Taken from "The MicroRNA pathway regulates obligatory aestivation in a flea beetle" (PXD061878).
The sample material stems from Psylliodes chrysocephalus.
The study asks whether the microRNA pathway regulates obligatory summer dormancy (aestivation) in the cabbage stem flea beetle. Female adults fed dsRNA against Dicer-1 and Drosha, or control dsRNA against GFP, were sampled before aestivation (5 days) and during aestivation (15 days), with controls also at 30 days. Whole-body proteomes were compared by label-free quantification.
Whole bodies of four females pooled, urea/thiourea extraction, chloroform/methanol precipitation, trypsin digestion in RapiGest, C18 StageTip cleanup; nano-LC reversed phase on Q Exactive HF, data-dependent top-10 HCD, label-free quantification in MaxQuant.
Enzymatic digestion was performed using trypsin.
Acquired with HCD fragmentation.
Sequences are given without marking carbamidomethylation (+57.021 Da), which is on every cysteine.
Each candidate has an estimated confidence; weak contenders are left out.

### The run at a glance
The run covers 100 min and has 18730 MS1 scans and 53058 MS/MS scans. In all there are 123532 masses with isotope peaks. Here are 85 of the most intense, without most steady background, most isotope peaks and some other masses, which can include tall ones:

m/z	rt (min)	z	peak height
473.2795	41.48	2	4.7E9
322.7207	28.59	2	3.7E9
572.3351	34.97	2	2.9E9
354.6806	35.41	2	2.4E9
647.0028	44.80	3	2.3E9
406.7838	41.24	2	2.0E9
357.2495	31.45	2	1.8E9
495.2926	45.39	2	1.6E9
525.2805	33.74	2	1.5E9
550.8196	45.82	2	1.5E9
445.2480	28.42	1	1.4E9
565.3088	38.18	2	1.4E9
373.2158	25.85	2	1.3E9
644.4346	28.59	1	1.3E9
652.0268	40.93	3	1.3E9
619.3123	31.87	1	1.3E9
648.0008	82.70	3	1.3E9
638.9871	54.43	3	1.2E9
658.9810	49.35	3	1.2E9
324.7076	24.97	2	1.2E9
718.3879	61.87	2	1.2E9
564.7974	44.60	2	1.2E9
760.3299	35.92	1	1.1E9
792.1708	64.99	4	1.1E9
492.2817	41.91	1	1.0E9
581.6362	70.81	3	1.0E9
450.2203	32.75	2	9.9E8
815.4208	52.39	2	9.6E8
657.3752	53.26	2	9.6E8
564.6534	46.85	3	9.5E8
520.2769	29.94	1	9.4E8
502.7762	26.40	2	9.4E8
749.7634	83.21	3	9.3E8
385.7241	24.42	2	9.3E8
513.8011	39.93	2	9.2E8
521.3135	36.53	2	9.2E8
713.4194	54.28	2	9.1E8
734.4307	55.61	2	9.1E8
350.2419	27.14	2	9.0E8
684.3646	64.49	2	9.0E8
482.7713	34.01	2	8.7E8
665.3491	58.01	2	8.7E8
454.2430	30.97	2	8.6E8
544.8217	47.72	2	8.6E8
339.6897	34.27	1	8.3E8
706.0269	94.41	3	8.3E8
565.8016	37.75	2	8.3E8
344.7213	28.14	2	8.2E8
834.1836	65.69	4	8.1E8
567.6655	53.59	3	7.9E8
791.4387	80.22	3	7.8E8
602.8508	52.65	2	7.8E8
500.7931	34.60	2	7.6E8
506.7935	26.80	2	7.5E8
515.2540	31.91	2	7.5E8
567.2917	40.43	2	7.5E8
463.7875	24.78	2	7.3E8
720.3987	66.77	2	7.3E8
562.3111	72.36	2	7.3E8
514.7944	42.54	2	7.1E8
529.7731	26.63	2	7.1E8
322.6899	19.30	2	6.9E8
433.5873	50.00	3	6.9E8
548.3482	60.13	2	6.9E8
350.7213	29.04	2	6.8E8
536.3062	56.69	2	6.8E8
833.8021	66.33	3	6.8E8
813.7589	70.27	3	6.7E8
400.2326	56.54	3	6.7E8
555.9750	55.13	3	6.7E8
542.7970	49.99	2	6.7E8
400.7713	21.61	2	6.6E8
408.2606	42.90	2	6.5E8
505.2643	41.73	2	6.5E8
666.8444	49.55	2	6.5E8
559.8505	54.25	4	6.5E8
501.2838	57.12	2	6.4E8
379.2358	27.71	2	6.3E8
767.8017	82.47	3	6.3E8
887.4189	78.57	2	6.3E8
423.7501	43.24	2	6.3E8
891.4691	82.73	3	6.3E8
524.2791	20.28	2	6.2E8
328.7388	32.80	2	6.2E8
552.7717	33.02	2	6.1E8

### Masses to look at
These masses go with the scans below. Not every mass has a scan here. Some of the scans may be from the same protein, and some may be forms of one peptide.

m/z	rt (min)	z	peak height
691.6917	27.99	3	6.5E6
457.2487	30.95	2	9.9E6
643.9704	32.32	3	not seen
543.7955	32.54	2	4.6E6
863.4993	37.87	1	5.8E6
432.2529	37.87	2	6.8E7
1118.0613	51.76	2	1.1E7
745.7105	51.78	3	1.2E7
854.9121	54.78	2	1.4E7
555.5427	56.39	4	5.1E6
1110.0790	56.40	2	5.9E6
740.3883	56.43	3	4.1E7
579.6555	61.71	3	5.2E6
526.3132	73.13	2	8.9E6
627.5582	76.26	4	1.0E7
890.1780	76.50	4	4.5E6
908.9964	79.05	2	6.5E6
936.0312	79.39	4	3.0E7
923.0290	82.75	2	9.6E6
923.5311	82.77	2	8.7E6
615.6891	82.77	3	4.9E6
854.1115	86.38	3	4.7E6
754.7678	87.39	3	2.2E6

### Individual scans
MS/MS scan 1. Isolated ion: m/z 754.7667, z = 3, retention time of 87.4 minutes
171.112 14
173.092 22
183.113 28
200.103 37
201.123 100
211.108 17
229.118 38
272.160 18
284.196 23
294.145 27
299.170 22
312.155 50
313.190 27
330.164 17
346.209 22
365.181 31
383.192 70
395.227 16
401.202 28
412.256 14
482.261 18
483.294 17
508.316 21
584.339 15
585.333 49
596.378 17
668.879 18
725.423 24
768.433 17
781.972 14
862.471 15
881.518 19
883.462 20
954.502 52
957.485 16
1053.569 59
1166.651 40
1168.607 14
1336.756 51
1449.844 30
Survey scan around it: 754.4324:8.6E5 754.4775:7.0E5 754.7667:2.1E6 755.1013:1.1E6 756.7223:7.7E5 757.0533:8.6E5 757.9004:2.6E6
Ions assigned:
346.21 → y(3) +AQK
768.43 → y(7)
883.46 → y(8) +D
954.50 → y(9) +A
1053.57 → y(10) +V
1166.65 → y(11) +I
1336.76 → y(13) +GL
668.88 → y(13)++
1449.84 → y(14) +I
725.42 → y(14)++
781.97 → y(15)++ +I
881.52 → y(17)++ +AQ
229.12 → b(2) +EV
330.16 → b(3) +T
401.20 → b(4) +A
211.11 → b(2)-H2O
312.16 → b(3)-H2O
383.19 → b(4)-H2O
482.26 → b(5)-H2O
201.12 → a(2)
171.11 → int(AV)
173.09 → int(TA)
200.10 → int(AQ)
272.16 → int(VTA)
284.20 → int(IIG)
299.17 → int(VAQ)
412.26 → int(VAQI)
Rank 1: EVTAVAQIIGLIVADTHAIAQK as its M+1 isotope
Confidence: 0.99
From: Xanthine dehydrogenase (PSYICH_LOCUS2700, A0A9P0CN84)

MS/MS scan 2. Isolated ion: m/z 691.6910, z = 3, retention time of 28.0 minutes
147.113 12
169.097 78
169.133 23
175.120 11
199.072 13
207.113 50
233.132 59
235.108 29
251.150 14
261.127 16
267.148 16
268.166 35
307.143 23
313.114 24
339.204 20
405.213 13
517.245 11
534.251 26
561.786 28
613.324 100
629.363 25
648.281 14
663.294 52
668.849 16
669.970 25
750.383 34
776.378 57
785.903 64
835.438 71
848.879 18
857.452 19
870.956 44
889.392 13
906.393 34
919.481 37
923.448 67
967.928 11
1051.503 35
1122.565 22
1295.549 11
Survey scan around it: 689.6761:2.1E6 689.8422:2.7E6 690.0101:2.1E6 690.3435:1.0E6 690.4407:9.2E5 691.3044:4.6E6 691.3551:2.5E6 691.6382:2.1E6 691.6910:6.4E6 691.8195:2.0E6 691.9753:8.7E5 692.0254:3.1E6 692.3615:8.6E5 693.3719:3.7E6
Ions assigned:
147.11 → y(1) +K
629.36 → y(6)
857.45 → y(8) +NN
1122.57 → y(10) +HQ
561.79 → y(10)++
668.85 → y(12)++ +TI
750.38 → y(13)++ +Y
785.90 → y(14)++ +A
835.44 → y(15)++ +V
870.96 → y(16)++ +A
919.48 → y(17)++ +P
613.32 → y(17)+++
235.11 → b(2) +YA
207.11 → a(2)
268.17 → int(PAV)
339.20 → int(APAV)
405.21 → int(AVAY)
Rank 1: YAPAVAYTIHQNNPSAQVK as its M+1 isotope
Confidence: 0.99
From: Serine carboxypeptidase (PSYICH_LOCUS3884, A0A9P0CPU7)

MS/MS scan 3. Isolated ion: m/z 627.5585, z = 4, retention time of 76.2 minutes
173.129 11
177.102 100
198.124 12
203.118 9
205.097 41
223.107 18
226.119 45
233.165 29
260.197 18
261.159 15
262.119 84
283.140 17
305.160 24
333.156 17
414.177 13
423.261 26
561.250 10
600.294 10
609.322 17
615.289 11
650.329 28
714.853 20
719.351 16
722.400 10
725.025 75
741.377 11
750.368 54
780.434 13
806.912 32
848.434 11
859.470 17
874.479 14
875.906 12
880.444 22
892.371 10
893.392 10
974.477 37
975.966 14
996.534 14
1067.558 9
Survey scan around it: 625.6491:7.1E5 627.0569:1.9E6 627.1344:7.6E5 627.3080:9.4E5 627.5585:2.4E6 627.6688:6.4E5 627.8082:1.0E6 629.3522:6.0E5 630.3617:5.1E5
Ions assigned:
260.20 → y(2) +LK
423.26 → y(3) +Y
609.32 → y(5) +AD
722.40 → y(6) +I
859.47 → y(7) +H
996.53 → y(8) +H
1067.56 → y(9) +A
650.33 → y(11)++ +TM
714.85 → y(12)++ +E
750.37 → y(13)++ +A
806.91 → y(14)++ +L
880.44 → y(15)++ +F
974.48 → y(17)++ +GM
725.03 → y(19)+++ +PQ
205.10 → b(2) +GF
262.12 → b(3) +G
333.16 → b(4) +A
615.29 → b(7) +PQG
893.39 → b(9) +MF
177.10 → a(2)
305.16 → a(4)
198.12 → int(PQ-CO)
226.12 → int(PQ)
233.17 → int(FL-CO)
261.16 → int(FL)
283.14 → int(PQG)
414.18 → int(PQGM)
561.25 → int(PQGMF)
Rank 1: GFGAPQGMFLAETMAHHIADYLK as its M+2 isotope
Confidence: 0.99
From: Xanthine dehydrogenase (PSYICH_LOCUS2700, A0A9P0CN84)

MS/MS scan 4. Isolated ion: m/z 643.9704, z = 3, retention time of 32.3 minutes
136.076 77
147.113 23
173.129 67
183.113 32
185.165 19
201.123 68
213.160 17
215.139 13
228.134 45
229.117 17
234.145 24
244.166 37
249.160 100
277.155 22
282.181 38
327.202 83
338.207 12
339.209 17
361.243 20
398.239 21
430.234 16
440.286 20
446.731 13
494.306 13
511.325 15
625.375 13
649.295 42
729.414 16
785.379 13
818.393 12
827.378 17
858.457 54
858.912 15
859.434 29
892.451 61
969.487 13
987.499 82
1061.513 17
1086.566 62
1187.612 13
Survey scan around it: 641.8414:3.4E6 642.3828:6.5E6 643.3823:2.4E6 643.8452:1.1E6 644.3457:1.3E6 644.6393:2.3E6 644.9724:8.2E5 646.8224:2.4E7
Ions assigned:
147.11 → y(1) +K
244.17 → y(2) +P
494.31 → y(4) +HI
892.45 → y(8)
446.73 → y(8)++
827.38 → y(15)++
277.16 → b(2) +YI
249.16 → a(2)
649.30 → int(PEGDHI)
136.08 → imm(Y)
Rank 1: YIADENGFQPEGDHIPK
Confidence: 0.90
From: Uncharacterized protein (PSYICH_LOCUS5795, A0A9P0GCT4)

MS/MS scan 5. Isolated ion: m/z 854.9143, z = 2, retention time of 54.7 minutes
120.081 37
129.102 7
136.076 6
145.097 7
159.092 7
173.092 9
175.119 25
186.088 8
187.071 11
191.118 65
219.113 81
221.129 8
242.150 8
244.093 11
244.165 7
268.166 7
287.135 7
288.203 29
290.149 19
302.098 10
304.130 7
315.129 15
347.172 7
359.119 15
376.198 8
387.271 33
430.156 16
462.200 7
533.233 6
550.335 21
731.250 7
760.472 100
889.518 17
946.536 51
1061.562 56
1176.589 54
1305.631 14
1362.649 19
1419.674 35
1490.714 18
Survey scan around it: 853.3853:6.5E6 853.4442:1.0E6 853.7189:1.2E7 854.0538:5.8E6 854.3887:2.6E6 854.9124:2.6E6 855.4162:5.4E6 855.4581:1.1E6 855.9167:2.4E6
Ions assigned:
175.12 → y(1) +R
288.20 → y(2) +I
387.27 → y(3) +V
550.34 → y(4) +Y
760.47 → y(6) +PL
889.52 → y(7) +E
946.54 → y(8) +G
219.11 → b(2) +AF
290.15 → b(3) +A
347.17 → b(4) +G
533.23 → b(6) +GE
191.12 → a(2)
186.09 → int(AGG)
187.07 → int(GE)
244.09 → int(GGE)
302.10 → int(GED)
315.13 → int(AGGE)
359.12 → int(EDN)
120.08 → imm(F)
136.08 → imm(Y)
Rank 1: AFAGGEDNGEPLYVIR as its M+1 isotope
Confidence: 0.90
From: Farnesoic acid O-methyl transferase domain-containing protein (PSYICH_LOCUS7491, A0A9P0CVC4)

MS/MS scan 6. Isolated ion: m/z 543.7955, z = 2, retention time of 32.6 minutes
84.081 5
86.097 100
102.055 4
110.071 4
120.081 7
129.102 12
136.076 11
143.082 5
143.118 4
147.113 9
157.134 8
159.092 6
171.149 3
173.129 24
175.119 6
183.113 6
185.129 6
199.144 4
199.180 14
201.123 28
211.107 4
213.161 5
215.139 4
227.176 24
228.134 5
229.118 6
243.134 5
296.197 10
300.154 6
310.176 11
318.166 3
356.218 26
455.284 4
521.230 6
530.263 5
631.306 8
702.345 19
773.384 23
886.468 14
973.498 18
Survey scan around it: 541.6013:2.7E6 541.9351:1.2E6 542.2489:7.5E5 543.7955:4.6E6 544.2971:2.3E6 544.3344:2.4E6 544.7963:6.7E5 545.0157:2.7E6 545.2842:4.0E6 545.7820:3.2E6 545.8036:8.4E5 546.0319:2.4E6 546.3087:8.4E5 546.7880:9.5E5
Ions assigned:
147.11 → y(1) +K
310.18 → y(2) +Y
530.26 → y(4) +GY
631.31 → y(5) +T
702.35 → y(6) +A
773.38 → y(7) +A
886.47 → y(8) +L
973.50 → y(9) +S
201.12 → b(2) +IS
129.10 → y(1)-H2O
183.11 → b(2)-H2O
296.20 → b(3)-H2O
173.13 → a(2)
143.08 → int(AA)
157.13 → int(LA-CO)
185.13 → int(LA)
84.08 → imm(K-NH3)
86.10 → imm(L/I)
136.08 → imm(Y)
Rank 1: ISLAATGYYK
Confidence: 0.99
From: Xanthine dehydrogenase (PSYICH_LOCUS2700, A0A9P0CN84)

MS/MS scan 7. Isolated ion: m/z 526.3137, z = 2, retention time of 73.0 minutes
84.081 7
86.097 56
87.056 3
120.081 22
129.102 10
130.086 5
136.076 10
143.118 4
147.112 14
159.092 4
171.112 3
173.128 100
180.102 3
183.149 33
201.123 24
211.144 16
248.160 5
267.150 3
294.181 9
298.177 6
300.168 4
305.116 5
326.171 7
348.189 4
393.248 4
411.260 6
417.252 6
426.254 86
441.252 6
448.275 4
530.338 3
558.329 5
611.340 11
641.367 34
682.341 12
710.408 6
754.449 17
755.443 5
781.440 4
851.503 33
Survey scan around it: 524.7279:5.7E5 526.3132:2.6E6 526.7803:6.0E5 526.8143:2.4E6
Ions assigned:
147.11 → y(1) +K
294.18 → y(2) +F
441.25 → y(3) +F
641.37 → y(5) +SL
754.45 → y(6) +L
851.50 → y(7) +P
426.25 → y(7)++
201.12 → b(2) +SL
298.18 → b(3) +P
411.26 → b(4) +L
129.10 → y(1)-H2O
130.09 → y(1)-NH3
417.25 → y(7)-H2O++
393.25 → b(4)-H2O
173.13 → a(2)
183.15 → int(LP-CO)
211.14 → int(LP)
348.19 → int(SLF)
558.33 → int(PLSLF)
84.08 → imm(K-NH3)
86.10 → imm(L/I)
120.08 → imm(F)
Rank 1: SLPLSLFFK
Confidence: 0.99
From: Xanthine dehydrogenase (PSYICH_LOCUS2700, A0A9P0CN84)

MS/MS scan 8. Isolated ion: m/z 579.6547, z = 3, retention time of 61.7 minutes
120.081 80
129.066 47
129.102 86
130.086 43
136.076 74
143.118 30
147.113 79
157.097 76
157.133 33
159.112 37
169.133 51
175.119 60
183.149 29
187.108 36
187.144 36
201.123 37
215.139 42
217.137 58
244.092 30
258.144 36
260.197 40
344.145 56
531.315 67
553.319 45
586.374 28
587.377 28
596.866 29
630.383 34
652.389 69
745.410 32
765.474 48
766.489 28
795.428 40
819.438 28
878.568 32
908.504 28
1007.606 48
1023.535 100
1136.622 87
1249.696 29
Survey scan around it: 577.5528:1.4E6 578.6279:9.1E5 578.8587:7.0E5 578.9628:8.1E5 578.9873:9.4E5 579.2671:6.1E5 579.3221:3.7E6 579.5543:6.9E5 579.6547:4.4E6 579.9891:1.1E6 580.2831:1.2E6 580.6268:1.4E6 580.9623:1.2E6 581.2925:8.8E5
Ions assigned:
147.11 → y(1) +K
795.43 → y(6)
908.50 → y(7) +I
1023.54 → y(8) +D
1136.62 → y(9) +I
1249.70 → y(10) +L
157.10 → b(2) +VG
130.09 → y(1)-NH3
129.10 → a(2)
136.08 → imm(Y)
Rank 1: VGASATLIDIEDYLKK as its M+1 isotope
Confidence: 0.90
From: Xanthine dehydrogenase (PSYICH_LOCUS2700, A0A9P0CN84)

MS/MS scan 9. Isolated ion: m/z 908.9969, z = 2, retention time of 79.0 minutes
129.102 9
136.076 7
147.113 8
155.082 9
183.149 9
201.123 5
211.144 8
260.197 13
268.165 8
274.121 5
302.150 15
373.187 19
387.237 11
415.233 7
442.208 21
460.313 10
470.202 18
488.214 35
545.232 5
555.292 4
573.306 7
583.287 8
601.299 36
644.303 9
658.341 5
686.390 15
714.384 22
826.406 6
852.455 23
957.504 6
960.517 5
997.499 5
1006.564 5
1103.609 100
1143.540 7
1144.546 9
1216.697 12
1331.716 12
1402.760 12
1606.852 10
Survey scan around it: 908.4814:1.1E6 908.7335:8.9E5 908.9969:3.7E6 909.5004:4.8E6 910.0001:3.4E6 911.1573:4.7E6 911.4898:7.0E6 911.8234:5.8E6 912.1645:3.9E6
Ions assigned:
147.11 → y(1) +K
260.20 → y(2) +L
460.31 → y(4) +SI
1006.56 → y(9)
1103.61 → y(10) +P
1216.70 → y(11) +I
1331.72 → y(12) +D
1402.76 → y(13) +A
1606.85 → y(15) +GF
852.46 → y(16)++ +P
211.14 → b(2) +IP
268.17 → b(3) +G
415.23 → b(4) +F
601.30 → b(6) +AD
714.38 → b(7) +I
997.50 → b(10) +PGE
129.10 → y(1)-H2O
583.29 → b(6)-H2O
183.15 → a(2)
387.24 → a(4)
573.31 → a(6)
686.39 → a(7)
155.08 → int(PG)
201.12 → int(SI)
302.15 → int(PGF)
373.19 → int(PGFA)
488.21 → int(PGFAD)
545.23 → int(PGEFN)
644.30 → int(PGEFNV)
Rank 1: IPGFADIPGEFNVSILK
Confidence: 0.99
From: Xanthine dehydrogenase (PSYICH_LOCUS2700, A0A9P0CN84)

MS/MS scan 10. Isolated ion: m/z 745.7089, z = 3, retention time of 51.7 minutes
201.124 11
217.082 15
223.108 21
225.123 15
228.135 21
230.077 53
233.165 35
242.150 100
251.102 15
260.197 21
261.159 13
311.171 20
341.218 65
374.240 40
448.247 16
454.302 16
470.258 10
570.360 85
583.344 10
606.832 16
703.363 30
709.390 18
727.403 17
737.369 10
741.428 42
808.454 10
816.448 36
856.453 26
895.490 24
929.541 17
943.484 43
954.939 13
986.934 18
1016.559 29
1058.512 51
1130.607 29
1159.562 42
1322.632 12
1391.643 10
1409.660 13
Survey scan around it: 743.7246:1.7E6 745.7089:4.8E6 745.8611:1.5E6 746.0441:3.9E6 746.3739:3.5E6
Ions assigned:
260.20 → y(2) +LK
374.24 → y(3) +N
570.36 → y(5) +PV
741.43 → y(7) +GN
856.45 → y(8) +D
943.48 → y(9) +S
1058.51 → y(10) +D
1159.56 → y(11) +T
1322.63 → y(12) +Y
1409.66 → y(13) +S
242.15 → b(2) +IQ
341.22 → b(3) +V
454.30 → b(4) +I
583.34 → b(5) +E
727.40 → b(7) +GS
1391.64 → y(13)-H2O
225.12 → b(2)-NH3
709.39 → b(7)-H2O
808.45 → b(8)-H2O
895.49 → b(9)-H2O
217.08 → int(TD)
223.11 → int(SY-CO)
228.14 → int(QV)
251.10 → int(SY)
311.17 → int(NPV)
470.26 → int(QVIE)
Rank 1: IQVIEGSVSYTDSDGNPVNLK
Confidence: 0.99
From: Uncharacterized protein (PSYICH_LOCUS5795, A0A9P0GCT4)

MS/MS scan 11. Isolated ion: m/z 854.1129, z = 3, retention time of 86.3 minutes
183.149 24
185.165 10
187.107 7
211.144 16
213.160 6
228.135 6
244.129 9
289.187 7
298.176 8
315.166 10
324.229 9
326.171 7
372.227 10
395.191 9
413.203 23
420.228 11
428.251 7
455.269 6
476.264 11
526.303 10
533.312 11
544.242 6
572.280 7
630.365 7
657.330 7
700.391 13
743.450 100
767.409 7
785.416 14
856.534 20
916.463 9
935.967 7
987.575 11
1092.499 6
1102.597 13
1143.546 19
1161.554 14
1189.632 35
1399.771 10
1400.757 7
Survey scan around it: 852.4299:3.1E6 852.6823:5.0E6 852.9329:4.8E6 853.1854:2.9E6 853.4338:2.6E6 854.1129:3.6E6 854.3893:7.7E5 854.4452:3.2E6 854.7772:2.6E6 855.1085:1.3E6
Ions assigned:
289.19 → y(3) +AAK
420.23 → y(4) +M
533.31 → y(5) +L
743.45 → y(7) +PI
372.23 → y(7)++
856.53 → y(8) +I
987.58 → y(9) +M
1102.60 → y(10) +D
1189.63 → y(11) +S
1399.77 → y(13) +PI
700.39 → y(13)++
187.11 → b(2) +SV
244.13 → b(3) +G
315.17 → b(4) +A
428.25 → b(5) +L
785.42 → b(9)
916.46 → b(10) +M
1161.55 → b(13) +TGS
767.41 → b(9)-H2O
1143.55 → b(13)-H2O
183.15 → int(PI-CO)
211.14 → int(PI)
228.14 → int(VGA)
298.18 → int(SPI)
324.23 → int(IPI)
413.20 → int(PISD)
455.27 → int(MIPI)
526.30 → int(PILMA)
544.24 → int(PISDM)
657.33 → int(PISDMI)
Rank 1: SVGALGSNVMTGSPISDMIPILMAAK
Confidence: 0.99
From: Xanthine dehydrogenase (PSYICH_LOCUS2700, A0A9P0CN84)

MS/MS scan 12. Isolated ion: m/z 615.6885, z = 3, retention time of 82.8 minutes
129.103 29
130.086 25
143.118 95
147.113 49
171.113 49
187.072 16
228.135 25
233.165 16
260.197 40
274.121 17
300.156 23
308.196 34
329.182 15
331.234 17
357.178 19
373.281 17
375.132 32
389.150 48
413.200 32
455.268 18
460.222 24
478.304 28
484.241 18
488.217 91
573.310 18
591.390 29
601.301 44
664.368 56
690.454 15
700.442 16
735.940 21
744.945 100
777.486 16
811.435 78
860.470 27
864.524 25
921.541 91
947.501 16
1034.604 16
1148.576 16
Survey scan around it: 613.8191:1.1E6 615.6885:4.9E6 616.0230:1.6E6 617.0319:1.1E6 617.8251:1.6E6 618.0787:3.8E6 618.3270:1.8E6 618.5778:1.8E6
Ions assigned:
147.11 → y(1) +K
260.20 → y(2) +I
331.23 → y(3) +A
478.30 → y(4) +F
591.39 → y(5) +L
690.45 → y(6) +V
777.49 → y(7) +S
864.52 → y(8) +S
921.54 → y(9) +G
744.95 → y(14)++
171.11 → b(2) +AV
228.14 → b(3) +G
357.18 → b(4) +E
664.37 → b(7) +PPL
811.44 → b(8) +F
129.10 → y(1)-H2O
130.09 → y(1)-NH3
735.94 → y(14)-H2O++
143.12 → a(2)
329.18 → a(4)
187.07 → int(GE)
308.20 → int(PPL)
455.27 → int(PPLF)
Rank 1: AVGEPPLFLGSSVLFAIK
Confidence: 0.99
From: Xanthine dehydrogenase (PSYICH_LOCUS2700, A0A9P0CN84)

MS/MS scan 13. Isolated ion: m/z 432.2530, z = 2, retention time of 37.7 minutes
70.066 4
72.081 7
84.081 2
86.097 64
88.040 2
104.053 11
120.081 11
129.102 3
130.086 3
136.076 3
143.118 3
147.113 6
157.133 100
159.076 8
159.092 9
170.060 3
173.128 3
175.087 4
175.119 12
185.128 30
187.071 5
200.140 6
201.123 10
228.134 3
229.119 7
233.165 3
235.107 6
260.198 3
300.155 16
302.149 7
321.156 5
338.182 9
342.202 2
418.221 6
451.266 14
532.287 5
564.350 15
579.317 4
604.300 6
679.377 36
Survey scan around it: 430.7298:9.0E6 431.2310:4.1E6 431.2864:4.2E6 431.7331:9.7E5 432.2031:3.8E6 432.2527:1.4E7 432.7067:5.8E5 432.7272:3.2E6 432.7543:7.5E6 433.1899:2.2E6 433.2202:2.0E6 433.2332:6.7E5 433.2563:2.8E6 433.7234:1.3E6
Ions assigned:
175.12 → y(1) +R
338.18 → y(2) +Y
451.27 → y(3) +I
564.35 → y(4) +L
679.38 → y(5) +D
185.13 → b(2) +AL
300.16 → b(3) +D
321.16 → y(2)-NH3
157.13 → a(2)
201.12 → int(LD-CO)
229.12 → int(LD)
342.20 → int(LDL)
86.10 → imm(L/I)
88.04 → imm(D)
136.08 → imm(Y)
Rank 1: ALDLIYR
Confidence: 0.99
From: Serine carboxypeptidase (PSYICH_LOCUS3884, A0A9P0CPU7)

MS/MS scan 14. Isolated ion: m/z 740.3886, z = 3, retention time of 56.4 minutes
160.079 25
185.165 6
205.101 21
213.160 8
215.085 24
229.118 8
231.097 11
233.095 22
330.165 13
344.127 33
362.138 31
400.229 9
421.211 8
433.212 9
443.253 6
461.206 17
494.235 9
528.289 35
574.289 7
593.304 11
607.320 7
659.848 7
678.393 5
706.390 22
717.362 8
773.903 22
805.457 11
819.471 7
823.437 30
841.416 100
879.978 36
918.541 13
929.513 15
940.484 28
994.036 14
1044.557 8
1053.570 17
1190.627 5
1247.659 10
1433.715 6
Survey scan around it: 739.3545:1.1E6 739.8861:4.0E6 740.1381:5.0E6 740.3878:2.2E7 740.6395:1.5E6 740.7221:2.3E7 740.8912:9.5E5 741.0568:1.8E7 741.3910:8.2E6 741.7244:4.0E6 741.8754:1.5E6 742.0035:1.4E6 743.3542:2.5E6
Ions assigned:
400.23 → y(3) +PQR
528.29 → y(4) +Q
841.42 → y(7) +PTD
421.21 → y(7)++
940.48 → y(8) +V
1053.57 → y(9) +L
1190.63 → y(10) +H
1247.66 → y(11) +G
659.85 → y(12)++ +A
1433.72 → y(13) +D
717.36 → y(13)++
773.90 → y(14)++ +I
823.44 → y(15)++ +V
879.98 → y(16)++ +L
929.51 → y(17)++ +V
994.04 → y(18)++ +E
1044.56 → y(19)++ +T
233.10 → b(2) +MT
362.14 → b(3) +E
461.21 → b(4) +V
574.29 → b(5) +L
215.09 → b(2)-H2O
344.13 → b(3)-H2O
205.10 → a(2)
433.21 → a(4)
185.17 → int(VL-CO)
213.16 → int(VL)
229.12 → int(EV)
231.10 → int(TE)
330.17 → int(TEV)
443.25 → int(TEVL)
Rank 1: MTEVLVIDAGHLVPTDQPQR
Confidence: 0.99
From: Serine carboxypeptidase (PSYICH_LOCUS3884, A0A9P0CPU7)

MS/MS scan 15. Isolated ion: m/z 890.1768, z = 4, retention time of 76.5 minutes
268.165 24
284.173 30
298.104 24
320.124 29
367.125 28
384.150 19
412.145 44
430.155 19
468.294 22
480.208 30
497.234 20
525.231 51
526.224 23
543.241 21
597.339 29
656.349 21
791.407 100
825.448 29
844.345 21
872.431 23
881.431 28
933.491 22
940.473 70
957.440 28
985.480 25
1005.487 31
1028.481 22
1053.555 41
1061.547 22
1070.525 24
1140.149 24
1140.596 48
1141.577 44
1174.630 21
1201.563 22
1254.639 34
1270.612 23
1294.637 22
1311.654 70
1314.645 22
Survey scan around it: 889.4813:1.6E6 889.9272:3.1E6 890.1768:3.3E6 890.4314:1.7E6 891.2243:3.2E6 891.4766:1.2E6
Ions assigned: none
Rank 1: no peptide assigned

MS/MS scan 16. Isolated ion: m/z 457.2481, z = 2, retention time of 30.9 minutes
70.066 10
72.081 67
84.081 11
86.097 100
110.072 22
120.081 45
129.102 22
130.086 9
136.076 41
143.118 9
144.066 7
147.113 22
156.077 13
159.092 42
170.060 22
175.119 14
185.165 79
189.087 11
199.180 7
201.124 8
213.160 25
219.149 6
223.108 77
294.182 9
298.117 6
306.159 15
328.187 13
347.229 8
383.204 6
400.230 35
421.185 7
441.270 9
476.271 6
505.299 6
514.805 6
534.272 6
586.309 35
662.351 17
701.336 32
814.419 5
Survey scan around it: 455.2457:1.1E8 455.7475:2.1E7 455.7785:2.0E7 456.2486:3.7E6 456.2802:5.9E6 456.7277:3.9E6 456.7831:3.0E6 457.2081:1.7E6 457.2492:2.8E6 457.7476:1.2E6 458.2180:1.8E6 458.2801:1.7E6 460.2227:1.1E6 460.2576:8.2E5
Ions assigned:
175.12 → y(1) +R
400.23 → y(3) +PQ
586.31 → y(4) +W
701.34 → y(5) +D
814.42 → y(6) +L
213.16 → b(2) +VL
328.19 → b(3) +D
383.20 → y(3)-NH3
185.17 → a(2)
70.07 → imm(P)
72.08 → imm(V)
86.10 → imm(L/I)
159.09 → imm(W)
Rank 1: VLDWPQR
Confidence: 0.99
From: Androgen-dependent TFPI-regulating protein (PSYICH_LOCUS3189, A0A9P0CLR0)

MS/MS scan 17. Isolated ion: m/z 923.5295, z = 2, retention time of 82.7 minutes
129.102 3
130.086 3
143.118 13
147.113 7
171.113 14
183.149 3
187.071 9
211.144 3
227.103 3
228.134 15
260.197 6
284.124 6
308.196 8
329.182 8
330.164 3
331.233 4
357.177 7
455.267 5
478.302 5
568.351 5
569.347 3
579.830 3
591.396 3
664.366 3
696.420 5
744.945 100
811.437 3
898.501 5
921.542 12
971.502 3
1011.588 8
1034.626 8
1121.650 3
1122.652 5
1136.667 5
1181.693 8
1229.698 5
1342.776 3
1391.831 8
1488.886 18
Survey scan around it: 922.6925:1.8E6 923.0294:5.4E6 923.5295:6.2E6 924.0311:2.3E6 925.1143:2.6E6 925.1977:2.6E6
Ions assigned:
147.11 → y(1) +K
260.20 → y(2) +I
331.23 → y(3) +A
478.30 → y(4) +F
921.54 → y(9)
1034.63 → y(10) +L
1181.69 → y(11) +F
1391.83 → y(13) +PL
696.42 → y(13)++
1488.89 → y(14) +P
744.95 → y(14)++
171.11 → b(2) +AV
228.13 → b(3) +G
357.18 → b(4) +E
664.37 → b(7) +PPL
811.44 → b(8) +F
129.10 → y(1)-H2O
130.09 → y(1)-NH3
143.12 → a(2)
329.18 → a(4)
183.15 → int(PL-CO)
187.07 → int(GE)
211.14 → int(PL)
227.10 → int(EP)
284.12 → int(GEP)
308.20 → int(PPL)
455.27 → int(PPLF)
568.35 → int(PPLFL)
Rank 1: AVGEPPLFLGSSVLFAIK as its M+1 isotope
Confidence: 0.99
From: Xanthine dehydrogenase (PSYICH_LOCUS2700, A0A9P0CN84)

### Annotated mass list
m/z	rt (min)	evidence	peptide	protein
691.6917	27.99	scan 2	YAPAVAYTIHQNNPSAQVK as its M+1 isotope	Serine carboxypeptidase (A0A9P0CPU7)
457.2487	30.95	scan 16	VLDWPQR	Androgen-dependent TFPI-regulating protein (A0A9P0CLR0)
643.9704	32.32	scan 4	YIADENGFQPEGDHIPK	Uncharacterized protein (A0A9P0GCT4)
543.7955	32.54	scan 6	ISLAATGYYK	Xanthine dehydrogenase (A0A9P0CN84)
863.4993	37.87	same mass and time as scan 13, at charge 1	ALDLIYR	Serine carboxypeptidase (A0A9P0CPU7)
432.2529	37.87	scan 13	ALDLIYR	Serine carboxypeptidase (A0A9P0CPU7)
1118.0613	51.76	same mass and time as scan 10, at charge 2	IQVIEGSVSYTDSDGNPVNLK	Uncharacterized protein (A0A9P0GCT4)
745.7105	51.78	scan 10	IQVIEGSVSYTDSDGNPVNLK	Uncharacterized protein (A0A9P0GCT4)
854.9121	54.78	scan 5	AFAGGEDNGEPLYVIR as its M+1 isotope	Farnesoic acid O-methyl transferase domain-containing protein (A0A9P0CVC4)
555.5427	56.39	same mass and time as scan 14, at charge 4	MTEVLVIDAGHLVPTDQPQR	Serine carboxypeptidase (A0A9P0CPU7)
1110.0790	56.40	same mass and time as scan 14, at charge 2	MTEVLVIDAGHLVPTDQPQR	Serine carboxypeptidase (A0A9P0CPU7)
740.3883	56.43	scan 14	MTEVLVIDAGHLVPTDQPQR	Serine carboxypeptidase (A0A9P0CPU7)
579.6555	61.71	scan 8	VGASATLIDIEDYLKK as its M+1 isotope	Xanthine dehydrogenase (A0A9P0CN84)
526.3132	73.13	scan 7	SLPLSLFFK	Xanthine dehydrogenase (A0A9P0CN84)
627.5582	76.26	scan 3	GFGAPQGMFLAETMAHHIADYLK as its M+2 isotope	Xanthine dehydrogenase (A0A9P0CN84)
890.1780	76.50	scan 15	no label	-
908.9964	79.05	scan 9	IPGFADIPGEFNVSILK	Xanthine dehydrogenase (A0A9P0CN84)
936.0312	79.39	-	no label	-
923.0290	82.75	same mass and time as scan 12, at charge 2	AVGEPPLFLGSSVLFAIK	Xanthine dehydrogenase (A0A9P0CN84)
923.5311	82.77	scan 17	AVGEPPLFLGSSVLFAIK as its M+1 isotope	Xanthine dehydrogenase (A0A9P0CN84)
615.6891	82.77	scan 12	AVGEPPLFLGSSVLFAIK	Xanthine dehydrogenase (A0A9P0CN84)
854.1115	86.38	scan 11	SVGALGSNVMTGSPISDMIPILMAAK	Xanthine dehydrogenase (A0A9P0CN84)
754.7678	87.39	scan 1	EVTAVAQIIGLIVADTHAIAQK as its M+1 isotope	Xanthine dehydrogenase (A0A9P0CN84)

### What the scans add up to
- Scans 1, 3, 6, 7, 8, 9, 11, 12 and 17: 8 peptides of Xanthine dehydrogenase (PSYICH_LOCUS2700, A0A9P0CN84). These scans cover residues 320-335, 365-390, 531-539, 679-700, 933-955, 1145-1154, 1249-1265 and 1278-1295 of its 1349 residues.
- Scans 2, 13 and 14: 3 peptides of Serine carboxypeptidase (PSYICH_LOCUS3884, A0A9P0CPU7). These scans cover residues 199-217 and 421-447 of its 455 residues.
- Scans 4 and 10: 2 peptides of Uncharacterized protein (PSYICH_LOCUS5795, A0A9P0GCT4). These scans cover residues 88-125 of its 174 residues.